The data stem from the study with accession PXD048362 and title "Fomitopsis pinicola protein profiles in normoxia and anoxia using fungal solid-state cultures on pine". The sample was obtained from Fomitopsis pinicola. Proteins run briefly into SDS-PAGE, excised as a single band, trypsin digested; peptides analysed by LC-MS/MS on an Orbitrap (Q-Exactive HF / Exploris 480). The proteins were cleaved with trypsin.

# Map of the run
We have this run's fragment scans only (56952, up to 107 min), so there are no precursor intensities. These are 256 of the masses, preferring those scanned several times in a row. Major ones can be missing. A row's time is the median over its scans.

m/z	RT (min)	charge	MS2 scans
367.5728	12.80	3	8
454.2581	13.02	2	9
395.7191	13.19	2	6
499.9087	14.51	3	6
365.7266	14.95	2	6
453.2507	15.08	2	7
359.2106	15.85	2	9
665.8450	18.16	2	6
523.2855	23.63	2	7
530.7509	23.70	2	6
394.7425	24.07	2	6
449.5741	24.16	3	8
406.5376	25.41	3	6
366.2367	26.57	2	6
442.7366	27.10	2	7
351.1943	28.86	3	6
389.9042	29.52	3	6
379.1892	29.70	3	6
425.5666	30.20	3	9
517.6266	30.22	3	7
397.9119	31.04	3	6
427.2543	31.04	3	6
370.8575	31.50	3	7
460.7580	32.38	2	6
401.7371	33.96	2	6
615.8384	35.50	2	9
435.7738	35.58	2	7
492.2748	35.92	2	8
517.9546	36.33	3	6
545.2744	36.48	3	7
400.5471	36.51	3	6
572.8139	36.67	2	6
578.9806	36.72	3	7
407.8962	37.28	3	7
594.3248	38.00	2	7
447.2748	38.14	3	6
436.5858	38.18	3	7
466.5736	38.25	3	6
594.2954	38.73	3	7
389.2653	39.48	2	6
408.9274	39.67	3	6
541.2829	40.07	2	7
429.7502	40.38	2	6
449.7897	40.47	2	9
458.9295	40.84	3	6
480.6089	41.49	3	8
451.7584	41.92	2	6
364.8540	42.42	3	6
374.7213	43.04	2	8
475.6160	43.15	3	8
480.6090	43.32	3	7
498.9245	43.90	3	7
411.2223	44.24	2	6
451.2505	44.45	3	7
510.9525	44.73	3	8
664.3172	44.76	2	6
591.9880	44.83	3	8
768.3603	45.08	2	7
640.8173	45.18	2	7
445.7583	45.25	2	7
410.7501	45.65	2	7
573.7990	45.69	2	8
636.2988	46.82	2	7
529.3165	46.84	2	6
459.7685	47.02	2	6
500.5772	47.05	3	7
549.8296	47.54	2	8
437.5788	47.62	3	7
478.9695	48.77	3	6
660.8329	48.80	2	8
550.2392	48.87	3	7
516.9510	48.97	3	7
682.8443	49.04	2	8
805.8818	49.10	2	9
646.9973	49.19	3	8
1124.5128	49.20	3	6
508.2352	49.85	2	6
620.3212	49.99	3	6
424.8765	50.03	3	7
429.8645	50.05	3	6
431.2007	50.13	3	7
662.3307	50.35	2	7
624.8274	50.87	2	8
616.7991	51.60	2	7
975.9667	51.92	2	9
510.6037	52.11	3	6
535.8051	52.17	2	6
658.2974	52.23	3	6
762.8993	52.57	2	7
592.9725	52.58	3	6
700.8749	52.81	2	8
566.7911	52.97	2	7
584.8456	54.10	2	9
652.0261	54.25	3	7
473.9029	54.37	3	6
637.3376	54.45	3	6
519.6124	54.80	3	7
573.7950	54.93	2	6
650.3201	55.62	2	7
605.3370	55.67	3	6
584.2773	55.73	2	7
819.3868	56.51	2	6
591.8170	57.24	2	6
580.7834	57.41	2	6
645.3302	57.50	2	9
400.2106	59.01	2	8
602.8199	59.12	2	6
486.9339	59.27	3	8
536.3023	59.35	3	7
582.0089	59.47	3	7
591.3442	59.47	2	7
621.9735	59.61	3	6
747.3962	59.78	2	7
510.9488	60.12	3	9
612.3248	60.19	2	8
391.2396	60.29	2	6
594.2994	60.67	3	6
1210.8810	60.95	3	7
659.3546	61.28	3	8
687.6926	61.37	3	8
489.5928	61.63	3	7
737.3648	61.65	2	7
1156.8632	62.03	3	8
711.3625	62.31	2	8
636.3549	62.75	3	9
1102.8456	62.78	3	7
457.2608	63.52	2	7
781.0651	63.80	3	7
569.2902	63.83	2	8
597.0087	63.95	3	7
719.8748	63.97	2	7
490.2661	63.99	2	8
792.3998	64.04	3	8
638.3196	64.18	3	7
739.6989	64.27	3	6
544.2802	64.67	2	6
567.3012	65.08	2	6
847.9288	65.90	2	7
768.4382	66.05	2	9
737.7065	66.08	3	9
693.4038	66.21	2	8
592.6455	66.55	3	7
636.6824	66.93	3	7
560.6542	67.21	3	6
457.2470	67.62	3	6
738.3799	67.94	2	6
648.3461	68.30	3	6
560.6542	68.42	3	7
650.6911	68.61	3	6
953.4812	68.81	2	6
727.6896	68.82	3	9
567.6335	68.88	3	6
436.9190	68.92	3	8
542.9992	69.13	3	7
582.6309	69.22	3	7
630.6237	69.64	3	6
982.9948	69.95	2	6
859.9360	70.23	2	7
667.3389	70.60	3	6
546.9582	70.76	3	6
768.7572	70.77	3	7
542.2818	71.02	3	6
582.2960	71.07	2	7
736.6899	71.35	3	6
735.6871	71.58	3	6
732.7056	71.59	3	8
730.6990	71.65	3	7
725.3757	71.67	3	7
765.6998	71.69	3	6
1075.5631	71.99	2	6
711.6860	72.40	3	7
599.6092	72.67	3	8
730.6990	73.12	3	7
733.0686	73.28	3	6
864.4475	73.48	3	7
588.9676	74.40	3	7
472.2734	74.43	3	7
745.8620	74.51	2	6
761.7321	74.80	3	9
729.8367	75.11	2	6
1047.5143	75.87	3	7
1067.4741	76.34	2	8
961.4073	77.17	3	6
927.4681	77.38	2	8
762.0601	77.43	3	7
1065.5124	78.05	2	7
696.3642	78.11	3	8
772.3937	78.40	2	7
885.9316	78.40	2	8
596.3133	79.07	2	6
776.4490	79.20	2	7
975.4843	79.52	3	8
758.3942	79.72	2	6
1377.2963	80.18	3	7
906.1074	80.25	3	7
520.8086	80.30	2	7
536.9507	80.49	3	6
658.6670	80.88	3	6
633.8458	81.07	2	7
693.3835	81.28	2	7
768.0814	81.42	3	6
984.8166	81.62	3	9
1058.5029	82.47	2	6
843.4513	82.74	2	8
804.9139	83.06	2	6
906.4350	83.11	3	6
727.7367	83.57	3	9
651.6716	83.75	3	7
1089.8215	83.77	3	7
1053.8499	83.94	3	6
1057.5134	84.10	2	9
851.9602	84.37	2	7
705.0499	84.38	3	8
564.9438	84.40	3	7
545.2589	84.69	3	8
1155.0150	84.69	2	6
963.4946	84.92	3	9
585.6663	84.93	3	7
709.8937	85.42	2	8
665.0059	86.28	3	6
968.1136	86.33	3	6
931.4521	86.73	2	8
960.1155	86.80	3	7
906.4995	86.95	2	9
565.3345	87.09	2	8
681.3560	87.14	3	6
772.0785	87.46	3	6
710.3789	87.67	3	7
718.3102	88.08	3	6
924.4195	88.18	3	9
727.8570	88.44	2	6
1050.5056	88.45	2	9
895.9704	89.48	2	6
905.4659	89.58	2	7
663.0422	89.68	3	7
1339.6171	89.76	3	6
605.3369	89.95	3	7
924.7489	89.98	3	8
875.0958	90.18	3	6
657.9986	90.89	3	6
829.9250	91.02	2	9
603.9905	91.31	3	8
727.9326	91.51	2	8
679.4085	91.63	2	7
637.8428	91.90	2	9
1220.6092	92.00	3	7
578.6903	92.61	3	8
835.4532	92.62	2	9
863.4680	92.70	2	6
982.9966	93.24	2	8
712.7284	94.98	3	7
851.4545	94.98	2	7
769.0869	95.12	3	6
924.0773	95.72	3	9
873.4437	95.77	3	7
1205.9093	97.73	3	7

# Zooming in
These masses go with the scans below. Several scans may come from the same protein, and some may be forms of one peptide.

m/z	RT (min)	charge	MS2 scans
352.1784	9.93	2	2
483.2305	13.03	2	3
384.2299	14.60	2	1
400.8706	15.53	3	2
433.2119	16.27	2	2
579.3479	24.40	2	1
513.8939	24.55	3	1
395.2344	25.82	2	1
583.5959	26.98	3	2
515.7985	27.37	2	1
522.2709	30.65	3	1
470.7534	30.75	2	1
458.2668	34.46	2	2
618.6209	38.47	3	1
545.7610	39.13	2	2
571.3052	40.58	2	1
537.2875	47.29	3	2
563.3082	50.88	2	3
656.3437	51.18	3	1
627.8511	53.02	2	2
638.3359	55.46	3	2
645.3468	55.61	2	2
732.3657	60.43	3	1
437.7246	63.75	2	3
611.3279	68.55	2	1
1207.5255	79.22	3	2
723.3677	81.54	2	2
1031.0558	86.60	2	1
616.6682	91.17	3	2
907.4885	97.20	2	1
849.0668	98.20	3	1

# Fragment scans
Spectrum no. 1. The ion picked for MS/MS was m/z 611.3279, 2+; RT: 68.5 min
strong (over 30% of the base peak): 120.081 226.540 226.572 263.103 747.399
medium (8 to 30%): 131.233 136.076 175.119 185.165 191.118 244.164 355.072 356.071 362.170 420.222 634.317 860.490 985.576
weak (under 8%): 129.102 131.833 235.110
Best hit: FDVIIVDTSGR
Confidence: very strong
Source protein: Signal recognition particle 54 kDa protein (FOMPIDRAFT_1042441, S8DZZ9, Fomitopsis schrenkii)
Labelled peaks: 175.119: y1+, 420.222: y4+, 634.317: y6+, 747.399: y7+, 860.490: y8+, 263.103: b2+, 362.170: b3+, 235.110: a2+, 120.081: immonium F

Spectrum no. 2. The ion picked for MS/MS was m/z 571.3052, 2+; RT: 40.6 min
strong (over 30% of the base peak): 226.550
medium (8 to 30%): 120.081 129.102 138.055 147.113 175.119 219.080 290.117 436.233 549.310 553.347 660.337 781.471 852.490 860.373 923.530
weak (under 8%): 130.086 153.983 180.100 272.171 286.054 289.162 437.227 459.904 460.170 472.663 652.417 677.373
Best hit: AM(ox)AAEVPALPR
Confidence: very strong
Source protein: G-protein beta subunit (DAEQUDRAFT_685327, A0A165T4Z8, Daedalea quercina)
Labelled peaks: 175.119: y1+, 272.171: y2+, 553.347: y5+, 652.417: y6+, 852.490: y8+, 923.530: y9+, 219.080: b2+, 290.117: b3+
Likely co-fragmented peptide: TGRETAEDATQIFGGR (3+), giving 289.162: y3+, 436.233: y4+, 677.373: y6+, 860.373: b8+

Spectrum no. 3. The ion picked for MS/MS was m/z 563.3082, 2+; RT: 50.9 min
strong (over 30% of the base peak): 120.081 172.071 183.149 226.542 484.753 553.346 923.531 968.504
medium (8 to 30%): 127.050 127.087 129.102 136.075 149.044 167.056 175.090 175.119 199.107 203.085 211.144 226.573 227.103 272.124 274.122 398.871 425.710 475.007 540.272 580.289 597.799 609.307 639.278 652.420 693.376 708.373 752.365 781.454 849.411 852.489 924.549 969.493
Compared with scan 2, the neutral mass is about 15.99 Da lighter. The peaks in common include that scan's y1+, y5+, y6+, y8+ and y9+. Moved by the same mass: scan 2's b2+ to 203.085, b3+ to 274.122.
Best hit: AMAAEVPALPR
Confidence: very strong
Source protein: G-protein beta subunit (DAEQUDRAFT_685327, A0A165T4Z8, Daedalea quercina)
Labelled peaks: 175.119: y1+, 553.346: y5+, 652.420: y6+, 781.454: y7+, 852.489: y8+, 923.531: y9+, 203.085: b2+, 274.122: b3+, 175.090: a2+, 272.124: int. AAE

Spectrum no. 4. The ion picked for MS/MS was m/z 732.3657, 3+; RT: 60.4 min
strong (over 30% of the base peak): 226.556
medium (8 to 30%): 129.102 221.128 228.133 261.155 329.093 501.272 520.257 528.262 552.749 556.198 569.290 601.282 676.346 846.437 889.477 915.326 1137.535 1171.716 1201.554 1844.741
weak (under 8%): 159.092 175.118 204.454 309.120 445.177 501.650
Best hit: no confident match

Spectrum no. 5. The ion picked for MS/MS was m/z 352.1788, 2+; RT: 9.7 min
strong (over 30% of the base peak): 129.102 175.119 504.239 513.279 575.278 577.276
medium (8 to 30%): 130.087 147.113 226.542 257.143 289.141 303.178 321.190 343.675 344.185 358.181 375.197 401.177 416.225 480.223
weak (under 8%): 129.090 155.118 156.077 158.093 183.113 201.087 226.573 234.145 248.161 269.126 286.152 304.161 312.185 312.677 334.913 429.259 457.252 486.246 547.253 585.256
Best hit: unidentified

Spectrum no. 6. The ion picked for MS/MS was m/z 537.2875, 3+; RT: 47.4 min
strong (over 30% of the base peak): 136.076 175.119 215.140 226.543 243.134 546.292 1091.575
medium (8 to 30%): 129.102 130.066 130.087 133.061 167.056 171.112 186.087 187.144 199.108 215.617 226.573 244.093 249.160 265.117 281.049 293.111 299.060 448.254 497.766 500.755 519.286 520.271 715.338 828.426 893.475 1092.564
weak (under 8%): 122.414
Best hit: LEYLPTTDTKPGFK
Confidence: strong
Source protein: Nucleosome assembly protein (FOMPIDRAFT_1025608, S8F241, Fomitopsis schrenkii)
Labelled peaks: 448.254: y4+, 893.475: y8+, 497.766: y9++, 1091.575: y10+, 546.292: y10++, 243.134: b2+, 519.286: b4+, 129.102: y1-H2O+, 130.087: y1-NH3+, 215.140: a2+, 136.076: immonium Y

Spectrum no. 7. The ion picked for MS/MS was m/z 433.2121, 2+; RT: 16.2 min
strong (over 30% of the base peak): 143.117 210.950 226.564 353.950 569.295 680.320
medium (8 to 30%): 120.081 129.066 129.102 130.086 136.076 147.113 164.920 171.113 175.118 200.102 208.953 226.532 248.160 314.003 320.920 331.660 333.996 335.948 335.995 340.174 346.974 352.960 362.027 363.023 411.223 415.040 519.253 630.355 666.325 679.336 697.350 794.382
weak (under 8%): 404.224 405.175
Best hit: AGAFDQTR
Confidence: strong
Source protein: Signal recognition particle 54 kDa protein (FOMPIDRAFT_1042441, S8DZZ9, Fomitopsis schrenkii)
Labelled peaks: 175.118: y1+, 404.224: y3+, 519.253: y4+, 666.325: y5+, 794.382: y7+, 129.066: b2+, 200.102: b3+, 120.081: immonium F

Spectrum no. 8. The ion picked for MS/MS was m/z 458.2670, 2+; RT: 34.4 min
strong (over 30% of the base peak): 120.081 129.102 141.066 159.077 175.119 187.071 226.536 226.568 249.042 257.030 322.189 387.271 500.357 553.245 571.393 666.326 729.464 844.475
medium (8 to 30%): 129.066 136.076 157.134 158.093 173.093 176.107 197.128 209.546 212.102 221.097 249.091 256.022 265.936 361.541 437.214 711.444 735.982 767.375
Best hit: ADGTALVIR
Confidence: very strong
Source protein: ER membrane protein complex subunit 1 (FOMPIDRAFT_1163474, S8E5L5, Fomitopsis schrenkii)
Labelled peaks: 175.119: y1+, 387.271: y3+, 500.357: y4+, 571.393: y5+, 729.464: y7+, 187.071: b2+, 158.093: y1-NH3+, 711.444: y7-H2O+, 159.077: a2+

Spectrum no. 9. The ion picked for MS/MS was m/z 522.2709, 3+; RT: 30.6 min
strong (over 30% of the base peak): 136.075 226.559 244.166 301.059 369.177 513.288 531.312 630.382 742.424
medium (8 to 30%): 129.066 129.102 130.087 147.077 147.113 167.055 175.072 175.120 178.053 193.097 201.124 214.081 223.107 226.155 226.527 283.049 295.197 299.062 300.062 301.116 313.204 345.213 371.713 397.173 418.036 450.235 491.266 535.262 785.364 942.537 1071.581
Best hit: SSGYVESLPENVRK
Confidence: strong
Source protein: Nucleosome assembly protein (FOMPIDRAFT_1025608, S8F241, Fomitopsis schrenkii)
Labelled peaks: 147.113: y1+, 742.424: y6+, 371.713: y6++, 942.537: y8+, 1071.581: y9+, 175.072: b2+, 129.102: y1-H2O+, 130.087: y1-NH3+, 214.081: b3-H2O+, 147.077: a2+, 136.075: immonium Y
Likely co-fragmented peptide: QGDLVSVTPK (2+), giving 244.166: y2+, 301.116: b3+, 345.213: y3+, 531.312: y5+, 630.382: y6+

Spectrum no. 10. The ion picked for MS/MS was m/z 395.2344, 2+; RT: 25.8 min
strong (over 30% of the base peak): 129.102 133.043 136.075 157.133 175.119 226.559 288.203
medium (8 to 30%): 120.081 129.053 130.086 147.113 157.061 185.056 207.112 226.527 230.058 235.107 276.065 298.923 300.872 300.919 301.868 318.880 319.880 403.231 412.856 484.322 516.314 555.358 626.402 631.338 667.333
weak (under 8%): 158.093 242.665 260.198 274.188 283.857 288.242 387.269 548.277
Best hit: YAAPIVR
Confidence: very strong
Source protein: Ribosome assembly protein 1 (FOMPIDRAFT_1111715, S8EQH5, Fomitopsis schrenkii)
Labelled peaks: 175.119: y1+, 274.188: y2+, 387.269: y3+, 484.322: y4+, 242.665: y4++, 555.358: y5+, 626.402: y6+, 235.107: b2+, 158.093: y1-NH3+, 207.112: a2+, 136.075: immonium Y

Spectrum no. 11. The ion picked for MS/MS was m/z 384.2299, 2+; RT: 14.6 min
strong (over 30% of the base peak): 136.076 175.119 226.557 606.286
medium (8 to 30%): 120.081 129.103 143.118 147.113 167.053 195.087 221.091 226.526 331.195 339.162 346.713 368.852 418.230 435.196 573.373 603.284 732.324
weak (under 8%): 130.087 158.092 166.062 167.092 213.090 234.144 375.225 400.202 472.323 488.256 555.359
Best hit: GHTLLAR
Confidence: weak
Source protein: Glutaredoxin-like protein (FOMPIDRAFT_160311, S8DTH0, Fomitopsis schrenkii), if the peptide is right
Labelled peaks: 175.119: y1+, 472.323: y4+, 573.373: y5+, 195.087: b2+, 158.092: y1-NH3+, 555.359: y5-H2O+, 346.713: y6-H2O++, 167.092: a2+, 375.225: prec-H2O++

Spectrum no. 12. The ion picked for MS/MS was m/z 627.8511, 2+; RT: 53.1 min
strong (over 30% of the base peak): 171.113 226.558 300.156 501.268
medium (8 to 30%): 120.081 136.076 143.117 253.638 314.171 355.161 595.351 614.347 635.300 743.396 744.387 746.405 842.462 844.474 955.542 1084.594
Best hit: VAELVELPEQK
Confidence: very strong
Source protein: ER membrane protein complex subunit 1 (FOMPIDRAFT_1163474, S8E5L5, Fomitopsis schrenkii)
Labelled peaks: 501.268: y4+, 614.347: y5+, 743.396: y6+, 842.462: y7+, 955.542: y8+, 1084.594: y9+, 171.113: b2+, 300.156: b3+, 143.117: a2+, 314.171: int. AEL, 355.161: int. PEQ

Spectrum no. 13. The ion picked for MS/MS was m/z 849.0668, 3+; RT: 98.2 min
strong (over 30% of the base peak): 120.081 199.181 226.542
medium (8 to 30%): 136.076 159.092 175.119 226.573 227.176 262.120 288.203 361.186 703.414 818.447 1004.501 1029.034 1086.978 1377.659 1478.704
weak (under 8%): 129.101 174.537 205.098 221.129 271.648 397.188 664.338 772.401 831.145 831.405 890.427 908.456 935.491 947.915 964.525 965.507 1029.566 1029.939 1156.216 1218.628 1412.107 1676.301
Best hit: ILFGGYDDWTC(cam)NVWDTLKGER
Confidence: very strong
Source protein: G-protein beta subunit (DAEQUDRAFT_685327, A0A165T4Z8, Daedalea quercina)
Labelled peaks: 175.119: y1+, 361.186: y3+, 703.414: y6+, 818.447: y7+, 1004.501: y8+, 1377.659: y11+, 1478.704: y12+, 890.427: y14++, 947.915: y15++, 227.176: b2+, 199.181: a2+, 205.098: int. FG, 262.120: int. FGG, 120.081: immonium F, 136.076: immonium Y, 159.092: immonium W

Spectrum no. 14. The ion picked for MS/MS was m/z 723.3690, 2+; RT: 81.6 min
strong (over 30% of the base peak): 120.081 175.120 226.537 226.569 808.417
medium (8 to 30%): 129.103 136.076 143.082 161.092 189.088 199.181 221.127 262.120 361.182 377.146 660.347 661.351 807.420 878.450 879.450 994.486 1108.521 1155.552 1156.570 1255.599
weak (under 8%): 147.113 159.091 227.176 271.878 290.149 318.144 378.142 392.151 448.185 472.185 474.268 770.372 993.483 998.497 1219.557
Best hit: not identified
Part of the spectrum fits: STFNDAFWLADR (2+), giving 175.120: y1+, 189.088: b2+, 361.182: y3+, 474.268: y4+, 660.347: y5+, 807.420: y6+, 878.450: y7+, 993.483: y8+

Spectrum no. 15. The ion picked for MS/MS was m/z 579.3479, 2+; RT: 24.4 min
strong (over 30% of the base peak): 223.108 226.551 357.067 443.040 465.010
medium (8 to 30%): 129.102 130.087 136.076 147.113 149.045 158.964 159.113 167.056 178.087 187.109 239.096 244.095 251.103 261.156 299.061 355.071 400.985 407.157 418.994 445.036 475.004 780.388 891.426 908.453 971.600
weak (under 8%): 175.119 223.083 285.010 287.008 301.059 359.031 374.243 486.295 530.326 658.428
Best hit: SVEALKGVQVK
Confidence: strong
Source protein: Nucleosome assembly protein (FOMPIDRAFT_1025608, S8F241, Fomitopsis schrenkii)
Labelled peaks: 147.113: y1+, 374.243: y3+, 530.326: y5+, 658.428: y6+, 971.600: y9+, 486.295: y9++, 187.109: b2+, 129.102: y1-H2O+, 130.087: y1-NH3+, 159.113: a2+

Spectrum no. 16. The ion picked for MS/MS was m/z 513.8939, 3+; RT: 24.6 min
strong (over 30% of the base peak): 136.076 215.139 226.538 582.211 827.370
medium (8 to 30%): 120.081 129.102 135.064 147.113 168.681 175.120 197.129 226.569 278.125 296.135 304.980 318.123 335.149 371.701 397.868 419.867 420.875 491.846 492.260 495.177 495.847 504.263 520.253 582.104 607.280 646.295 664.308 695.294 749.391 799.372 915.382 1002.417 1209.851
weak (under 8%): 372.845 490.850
Best hit: ELSAHSGYLSC(cam)C(cam)R
Confidence: very strong
Source protein: G-protein beta subunit (DAEQUDRAFT_685327, A0A165T4Z8, Daedalea quercina)
Labelled peaks: 175.120: y1+, 335.149: y2+, 495.177: y3+, 582.211: y4+, 695.294: y5+, 915.382: y7+, 1002.417: y8+, 318.123: y2-NH3+, 520.253: b5-H2O+, 607.280: b6-H2O+, 664.308: b7-H2O+, 827.370: b8-H2O+, 215.139: a2+, 278.125: int. SAH-H2O, 296.135: int. SAH, 136.076: immonium Y

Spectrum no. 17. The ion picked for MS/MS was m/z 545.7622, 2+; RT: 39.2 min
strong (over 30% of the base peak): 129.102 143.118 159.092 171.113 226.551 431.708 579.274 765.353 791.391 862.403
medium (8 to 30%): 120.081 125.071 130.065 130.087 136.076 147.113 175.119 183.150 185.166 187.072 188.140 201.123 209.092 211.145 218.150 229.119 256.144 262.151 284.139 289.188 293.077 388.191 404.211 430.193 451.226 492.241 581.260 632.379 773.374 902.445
Best hit: IDPWSTESR
Confidence: very strong
Source protein: TLC domain-containing protein (FOMPIDRAFT_1058579, S8FRB3, Fomitopsis schrenkii)
Labelled peaks: 175.119: y1+, 262.151: y2+, 492.241: y4+, 579.274: y5+, 765.353: y6+, 862.403: y7+, 431.708: y7++, 229.119: b2+, 201.123: a2+, 159.092: immonium W

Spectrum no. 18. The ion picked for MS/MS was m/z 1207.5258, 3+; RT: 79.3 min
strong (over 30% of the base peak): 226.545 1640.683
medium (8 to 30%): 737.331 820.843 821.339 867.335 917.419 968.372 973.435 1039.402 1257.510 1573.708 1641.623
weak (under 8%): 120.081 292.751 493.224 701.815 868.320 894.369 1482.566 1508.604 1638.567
Best hit: ATQTFTGHESDINAVNFFPNGDAFATGSDDASC(cam)R
Confidence: strong
Source protein: G-protein beta subunit (DAEQUDRAFT_685327, A0A165T4Z8, Daedalea quercina)
Labelled peaks: 493.224: y4+, 867.335: y8+, 968.372: y9+, 1039.402: y10+, 1257.510: y12+, 1640.683: y16+, 820.843: y16++, 894.369: y17++, 973.435: b9+, 701.815: b13++, 737.331: b14++, 917.419: b17++, 120.081: immonium F, 821.339: y16++ isotope

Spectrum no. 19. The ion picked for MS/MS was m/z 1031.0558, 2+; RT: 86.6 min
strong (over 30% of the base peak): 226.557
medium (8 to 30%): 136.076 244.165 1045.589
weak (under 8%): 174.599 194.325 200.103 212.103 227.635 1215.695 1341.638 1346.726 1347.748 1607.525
Best hit: YLNPNLMAVVTGSSTAVVPK
Confidence: weak
Source protein: ER membrane protein complex subunit 1 (FOMPIDRAFT_1163474, S8E5L5, Fomitopsis schrenkii), if the peptide is right
Labelled peaks: 244.165: y2+, 1045.589: y11+, 1215.695: y13+, 1346.726: y14+, 136.076: immonium Y

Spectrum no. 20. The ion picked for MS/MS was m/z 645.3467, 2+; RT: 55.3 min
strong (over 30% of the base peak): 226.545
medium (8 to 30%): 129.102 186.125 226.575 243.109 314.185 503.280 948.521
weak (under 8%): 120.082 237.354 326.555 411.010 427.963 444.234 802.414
Best hit: AGNVFAVQGLEGK
Confidence: strong
Source protein: Ribosome assembly protein 1 (FOMPIDRAFT_1111715, S8EQH5, Fomitopsis schrenkii)
Labelled peaks: 503.280: y5+, 948.521: y9+, 243.109: b3+, 129.102: y1-H2O+, 186.125: y2-H2O+, 120.082: immonium F

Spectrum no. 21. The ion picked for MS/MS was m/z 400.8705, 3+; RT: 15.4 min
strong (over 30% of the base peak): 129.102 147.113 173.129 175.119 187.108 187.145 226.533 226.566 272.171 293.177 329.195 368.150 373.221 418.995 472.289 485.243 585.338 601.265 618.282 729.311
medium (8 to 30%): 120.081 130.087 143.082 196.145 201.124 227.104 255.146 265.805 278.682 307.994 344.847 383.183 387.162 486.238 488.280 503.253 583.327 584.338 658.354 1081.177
Best hit: DVRDDQVTPR
Confidence: very strong
Source protein: ER membrane protein complex subunit 1 (FOMPIDRAFT_1163474, S8E5L5, Fomitopsis schrenkii)
Labelled peaks: 175.119: y1+, 272.171: y2+, 373.221: y3+, 472.289: y4+, 486.238: b4+, 601.265: b5+, 729.311: b6+, 255.146: y2-NH3+, 583.327: y5-NH3+, 485.243: y8-NH3++, 187.108: a2+, 173.129: int. VT-CO, 201.124: int. VT, 387.162: int. RDD

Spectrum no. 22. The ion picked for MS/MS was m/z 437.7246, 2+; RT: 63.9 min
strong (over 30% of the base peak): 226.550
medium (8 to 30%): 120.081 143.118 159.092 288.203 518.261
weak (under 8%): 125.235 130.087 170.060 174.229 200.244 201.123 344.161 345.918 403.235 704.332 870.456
Best hit: GLWDDIR
Confidence: strong
Source protein: TLC domain-containing protein (FOMPIDRAFT_1058579, S8FRB3, Fomitopsis schrenkii)
Labelled peaks: 288.203: y2+, 403.235: y3+, 518.261: y4+, 704.332: y5+, 344.161: y5-NH3++, 143.118: a2+, 159.092: immonium W

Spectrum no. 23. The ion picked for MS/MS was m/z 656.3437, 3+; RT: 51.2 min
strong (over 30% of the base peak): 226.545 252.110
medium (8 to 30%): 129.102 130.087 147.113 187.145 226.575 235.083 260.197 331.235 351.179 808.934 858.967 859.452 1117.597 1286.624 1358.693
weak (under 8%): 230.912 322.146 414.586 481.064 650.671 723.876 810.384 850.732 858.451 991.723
Best hit: NHVGLSEIITDRDADALK
Confidence: strong
Source protein: Nucleosome assembly protein (FOMPIDRAFT_1025608, S8F241, Fomitopsis schrenkii)
Labelled peaks: 147.113: y1+, 260.197: y2+, 331.235: y3+, 1117.597: y10+, 723.876: y13++, 808.934: y15++, 252.110: b2+, 351.179: b3+, 129.102: y1-H2O+, 130.087: y1-NH3+, 235.083: b2-NH3+, 810.384: b15-NH3++, 650.671: prec-NH3+++

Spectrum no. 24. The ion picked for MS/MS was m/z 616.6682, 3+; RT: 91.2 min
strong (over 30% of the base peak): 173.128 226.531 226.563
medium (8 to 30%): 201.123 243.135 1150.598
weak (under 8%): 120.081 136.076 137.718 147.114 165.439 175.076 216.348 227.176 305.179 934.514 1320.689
Best hit: SILDVGLSEYGHFVALK
Confidence: strong
Source protein: ER membrane protein complex subunit 1 (FOMPIDRAFT_1163474, S8E5L5, Fomitopsis schrenkii)
Labelled peaks: 147.114: y1+, 934.514: y8+, 1150.598: y10+, 1320.689: y12+, 201.123: b2+, 173.128: a2+, 120.081: immonium F, 136.076: immonium Y

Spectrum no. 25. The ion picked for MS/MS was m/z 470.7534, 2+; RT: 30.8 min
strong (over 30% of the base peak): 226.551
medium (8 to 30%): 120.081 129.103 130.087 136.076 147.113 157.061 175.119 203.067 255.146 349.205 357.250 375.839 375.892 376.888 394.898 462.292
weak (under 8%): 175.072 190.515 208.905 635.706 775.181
Best hit: SDLYITTK
Confidence: strong
Source protein: NADP-dependent oxidoreductase domain-containing protein (FOMPIDRAFT_1133350, S8DUR5, Fomitopsis schrenkii)
Labelled peaks: 147.113: y1+, 349.205: y3+, 462.292: y4+, 203.067: b2+, 129.103: y1-H2O+, 130.087: y1-NH3+, 175.072: a2+, 136.076: immonium Y

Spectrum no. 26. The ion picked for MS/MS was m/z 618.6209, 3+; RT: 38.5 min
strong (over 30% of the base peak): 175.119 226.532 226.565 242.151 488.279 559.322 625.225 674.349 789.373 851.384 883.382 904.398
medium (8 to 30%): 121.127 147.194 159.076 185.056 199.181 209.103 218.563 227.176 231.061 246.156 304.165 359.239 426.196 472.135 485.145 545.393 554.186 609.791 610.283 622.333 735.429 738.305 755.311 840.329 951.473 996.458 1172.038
Best hit: LLAHEGDDVDDDAELAR
Confidence: very strong
Source protein: MFS general substrate transporter (FOMPIDRAFT_1022285, S8EK99, Fomitopsis schrenkii)
Labelled peaks: 175.119: y1+, 246.156: y2+, 359.239: y3+, 488.279: y4+, 559.322: y5+, 674.349: y6+, 789.373: y7+, 904.398: y8+, 227.176: b2+, 851.384: b8+, 426.196: b8++, 199.181: a2+, 209.103: int. AH, 231.061: int. DD

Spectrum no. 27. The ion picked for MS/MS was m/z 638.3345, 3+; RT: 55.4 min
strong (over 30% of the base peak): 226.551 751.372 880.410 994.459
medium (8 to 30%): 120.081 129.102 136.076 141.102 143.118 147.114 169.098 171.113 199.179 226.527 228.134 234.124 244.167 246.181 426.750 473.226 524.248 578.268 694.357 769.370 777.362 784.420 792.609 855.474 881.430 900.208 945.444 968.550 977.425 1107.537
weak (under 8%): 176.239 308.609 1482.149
Best hit: GTILYHVALPAAQGC(cam)DVK
Confidence: strong
Source protein: ER membrane protein complex subunit 1 (FOMPIDRAFT_1163474, S8E5L5, Fomitopsis schrenkii)
Labelled peaks: 147.114: y1+, 246.181: y2+, 578.268: y5+, 777.362: y7+, 945.444: y9+, 473.226: y9++, 784.420: b7+, 855.474: b8+, 968.550: b9+, 129.102: y1-H2O+, 244.167: a3+, 136.076: immonium Y
Likely co-fragmented peptide: GLLNEGGLYGER (2+), giving 171.113: b2+, 524.248: y4+, 694.357: y6+, 751.372: y7+, 994.459: y9+, 1107.537: y10+

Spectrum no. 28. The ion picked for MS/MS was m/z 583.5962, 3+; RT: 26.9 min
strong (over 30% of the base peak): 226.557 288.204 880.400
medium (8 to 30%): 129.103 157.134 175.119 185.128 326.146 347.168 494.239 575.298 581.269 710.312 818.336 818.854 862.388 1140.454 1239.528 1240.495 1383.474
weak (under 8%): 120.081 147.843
Best hit: IATSHVGDEEESFGDR
Confidence: very strong
Source protein: ER membrane protein complex subunit 1 (FOMPIDRAFT_1163474, S8E5L5, Fomitopsis schrenkii)
Labelled peaks: 175.119: y1+, 347.168: y3+, 494.239: y4+, 581.269: y5+, 710.312: y6+, 1140.454: y10+, 1239.528: y11+, 818.336: y15++, 185.128: b2+, 157.134: a2+, 326.146: int. TSH, 120.081: immonium F

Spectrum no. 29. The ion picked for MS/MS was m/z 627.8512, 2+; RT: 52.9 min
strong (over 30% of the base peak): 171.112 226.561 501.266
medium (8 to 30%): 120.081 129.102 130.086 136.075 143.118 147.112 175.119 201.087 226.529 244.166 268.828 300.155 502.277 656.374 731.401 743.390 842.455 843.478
Same precursor as scan 12 and at about the same time. The peaks in common include scan 12's b2+, b3+, y4+, y6+ and y7+.
Best hit: VAELVELPEQK
Confidence: very strong
Source protein: ER membrane protein complex subunit 1 (FOMPIDRAFT_1163474, S8E5L5, Fomitopsis schrenkii)
Labelled peaks: 147.112: y1+, 501.266: y4+, 743.390: y6+, 842.455: y7+, 171.112: b2+, 300.155: b3+, 129.102: y1-H2O+, 130.086: y1-NH3+, 143.118: a2+, 201.087: int. AE

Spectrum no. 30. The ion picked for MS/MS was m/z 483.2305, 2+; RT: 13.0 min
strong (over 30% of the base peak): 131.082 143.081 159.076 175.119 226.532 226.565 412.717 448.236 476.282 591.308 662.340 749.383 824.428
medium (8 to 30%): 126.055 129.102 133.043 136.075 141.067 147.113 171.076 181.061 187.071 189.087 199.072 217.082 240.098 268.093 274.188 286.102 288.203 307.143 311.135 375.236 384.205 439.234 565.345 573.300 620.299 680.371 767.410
Best hit: ESSADTSLR
Confidence: very strong
Source protein: G-protein beta subunit (DAEQUDRAFT_685327, A0A165T4Z8, Daedalea quercina)
Labelled peaks: 175.119: y1+, 288.203: y2+, 375.236: y3+, 476.282: y4+, 591.308: y5+, 662.340: y6+, 749.383: y7+, 217.082: b2+, 573.300: y5-H2O+, 199.072: b2-H2O+, 286.102: b3-H2O+, 189.087: a2+

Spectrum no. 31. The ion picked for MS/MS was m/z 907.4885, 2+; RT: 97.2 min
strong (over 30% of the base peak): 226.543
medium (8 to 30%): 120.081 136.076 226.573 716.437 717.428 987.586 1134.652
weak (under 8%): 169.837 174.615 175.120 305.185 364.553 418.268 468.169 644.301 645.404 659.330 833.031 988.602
Best hit: YGTGTTVFSALAGGLLTGK
Confidence: strong
Source protein: NADP-dependent oxidoreductase domain-containing protein (FOMPIDRAFT_124742, S8E9J9, Fomitopsis schrenkii)
Labelled peaks: 305.185: y3+, 418.268: y4+, 645.404: y7+, 716.437: y8+, 987.586: y11+, 1134.652: y12+, 120.081: immonium F, 136.076: immonium Y

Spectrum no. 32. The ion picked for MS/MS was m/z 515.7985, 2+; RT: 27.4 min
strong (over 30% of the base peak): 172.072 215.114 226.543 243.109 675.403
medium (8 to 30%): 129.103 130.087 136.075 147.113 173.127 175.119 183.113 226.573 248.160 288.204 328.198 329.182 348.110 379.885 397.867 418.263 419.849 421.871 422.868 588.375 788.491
Best hit: GGGAISAVAVTK
Confidence: very strong
Source protein: Signal recognition particle 54 kDa protein (FOMPIDRAFT_1042441, S8DZZ9, Fomitopsis schrenkii)
Labelled peaks: 147.113: y1+, 248.160: y2+, 418.263: y4+, 588.375: y6+, 675.403: y7+, 788.491: y8+, 172.072: b3+, 243.109: b4+, 129.103: y1-H2O+, 130.087: y1-NH3+, 215.114: a4+, 329.182: int. GAIS

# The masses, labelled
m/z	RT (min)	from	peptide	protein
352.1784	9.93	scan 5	no label	-
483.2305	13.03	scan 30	ESSADTSLR	G-protein beta subunit (A0A165T4Z8)
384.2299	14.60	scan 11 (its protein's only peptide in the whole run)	GHTLLAR (only a guess)	Glutaredoxin-like protein (S8DTH0), if the peptide is right (rests on one peptide)
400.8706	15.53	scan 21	DVRDDQVTPR	ER membrane protein complex subunit 1 (S8E5L5)
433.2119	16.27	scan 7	AGAFDQTR	Signal recognition particle 54 kDa protein (S8DZZ9)
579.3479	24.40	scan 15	SVEALKGVQVK	Nucleosome assembly protein (S8F241)
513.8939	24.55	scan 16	ELSAHSGYLSC(cam)C(cam)R	G-protein beta subunit (A0A165T4Z8)
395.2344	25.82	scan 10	YAAPIVR	Ribosome assembly protein 1 (S8EQH5)
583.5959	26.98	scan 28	IATSHVGDEEESFGDR	ER membrane protein complex subunit 1 (S8E5L5)
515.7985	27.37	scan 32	GGGAISAVAVTK	Signal recognition particle 54 kDa protein (S8DZZ9)
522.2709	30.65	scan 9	SSGYVESLPENVRK	Nucleosome assembly protein (S8F241)
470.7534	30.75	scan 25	SDLYITTK	NADP-dependent oxidoreductase domain-containing protein (S8DUR5)
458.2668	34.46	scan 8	ADGTALVIR	ER membrane protein complex subunit 1 (S8E5L5)
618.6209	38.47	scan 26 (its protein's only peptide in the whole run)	LLAHEGDDVDDDAELAR	MFS general substrate transporter (S8EK99) (rests on one peptide)
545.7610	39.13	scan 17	IDPWSTESR	TLC domain-containing protein (S8FRB3)
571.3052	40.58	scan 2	AM(ox)AAEVPALPR	G-protein beta subunit (A0A165T4Z8)
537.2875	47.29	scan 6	LEYLPTTDTKPGFK	Nucleosome assembly protein (S8F241)
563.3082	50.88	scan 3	AMAAEVPALPR	G-protein beta subunit (A0A165T4Z8)
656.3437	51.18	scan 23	NHVGLSEIITDRDADALK	Nucleosome assembly protein (S8F241)
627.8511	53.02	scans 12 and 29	VAELVELPEQK	ER membrane protein complex subunit 1 (S8E5L5)
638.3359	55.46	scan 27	GTILYHVALPAAQGC(cam)DVK	ER membrane protein complex subunit 1 (S8E5L5)
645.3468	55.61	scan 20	AGNVFAVQGLEGK	Ribosome assembly protein 1 (S8EQH5)
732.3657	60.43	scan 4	no label	-
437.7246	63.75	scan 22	GLWDDIR	TLC domain-containing protein (S8FRB3)
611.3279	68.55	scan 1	FDVIIVDTSGR	Signal recognition particle 54 kDa protein (S8DZZ9)
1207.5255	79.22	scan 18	ATQTFTGHESDINAVNFFPNGDAFATGSDDASC(cam)R	G-protein beta subunit (A0A165T4Z8)
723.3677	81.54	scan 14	no label	-
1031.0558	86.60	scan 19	YLNPNLMAVVTGSSTAVVPK (uncertain)	ER membrane protein complex subunit 1 (S8E5L5), if the peptide is right
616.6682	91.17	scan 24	SILDVGLSEYGHFVALK	ER membrane protein complex subunit 1 (S8E5L5)
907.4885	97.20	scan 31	YGTGTTVFSALAGGLLTGK	NADP-dependent oxidoreductase domain-containing protein (S8E9J9)
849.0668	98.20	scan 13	ILFGGYDDWTC(cam)NVWDTLKGER	G-protein beta subunit (A0A165T4Z8)

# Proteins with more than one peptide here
- Scans 1, 7 and 32: 3 peptides of Signal recognition particle 54 kDa protein (FOMPIDRAFT_1042441, S8DZZ9, Fomitopsis schrenkii). These scans cover residues 147-154, 189-199 and 261-272 of its 569 residues.
- Scans 2, 3, 13, 16, 18 and 30: 5 peptides of G-protein beta subunit (DAEQUDRAFT_685327, A0A165T4Z8, Daedalea quercina). These scans cover residues 32-51, 148-160, 228-261 and 294-314 of its 350 residues.
- Scans 6, 9, 15 and 23: 4 peptides of Nucleosome assembly protein (FOMPIDRAFT_1025608, S8F241, Fomitopsis schrenkii). These scans cover residues 71-95, 178-195 and 202-215 of its 412 residues.
- Scans 8, 12, 21, 24, 27, 28 and 29: 6 peptides of ER membrane protein complex subunit 1 (FOMPIDRAFT_1163474, S8E5L5, Fomitopsis schrenkii). These scans cover residues 243-252, 284-309, 435-461 and 766-783 of its 1005 residues. Scan 19 may belong here too.
- Scans 10 and 20: 2 peptides of Ribosome assembly protein 1 (FOMPIDRAFT_1111715, S8EQH5, Fomitopsis schrenkii). These scans cover residues 567-579 and 616-622 of its 1073 residues.
- Scans 17 and 22: 2 peptides of TLC domain-containing protein (FOMPIDRAFT_1058579, S8FRB3, Fomitopsis schrenkii). These scans cover residues 59-74 of its 414 residues.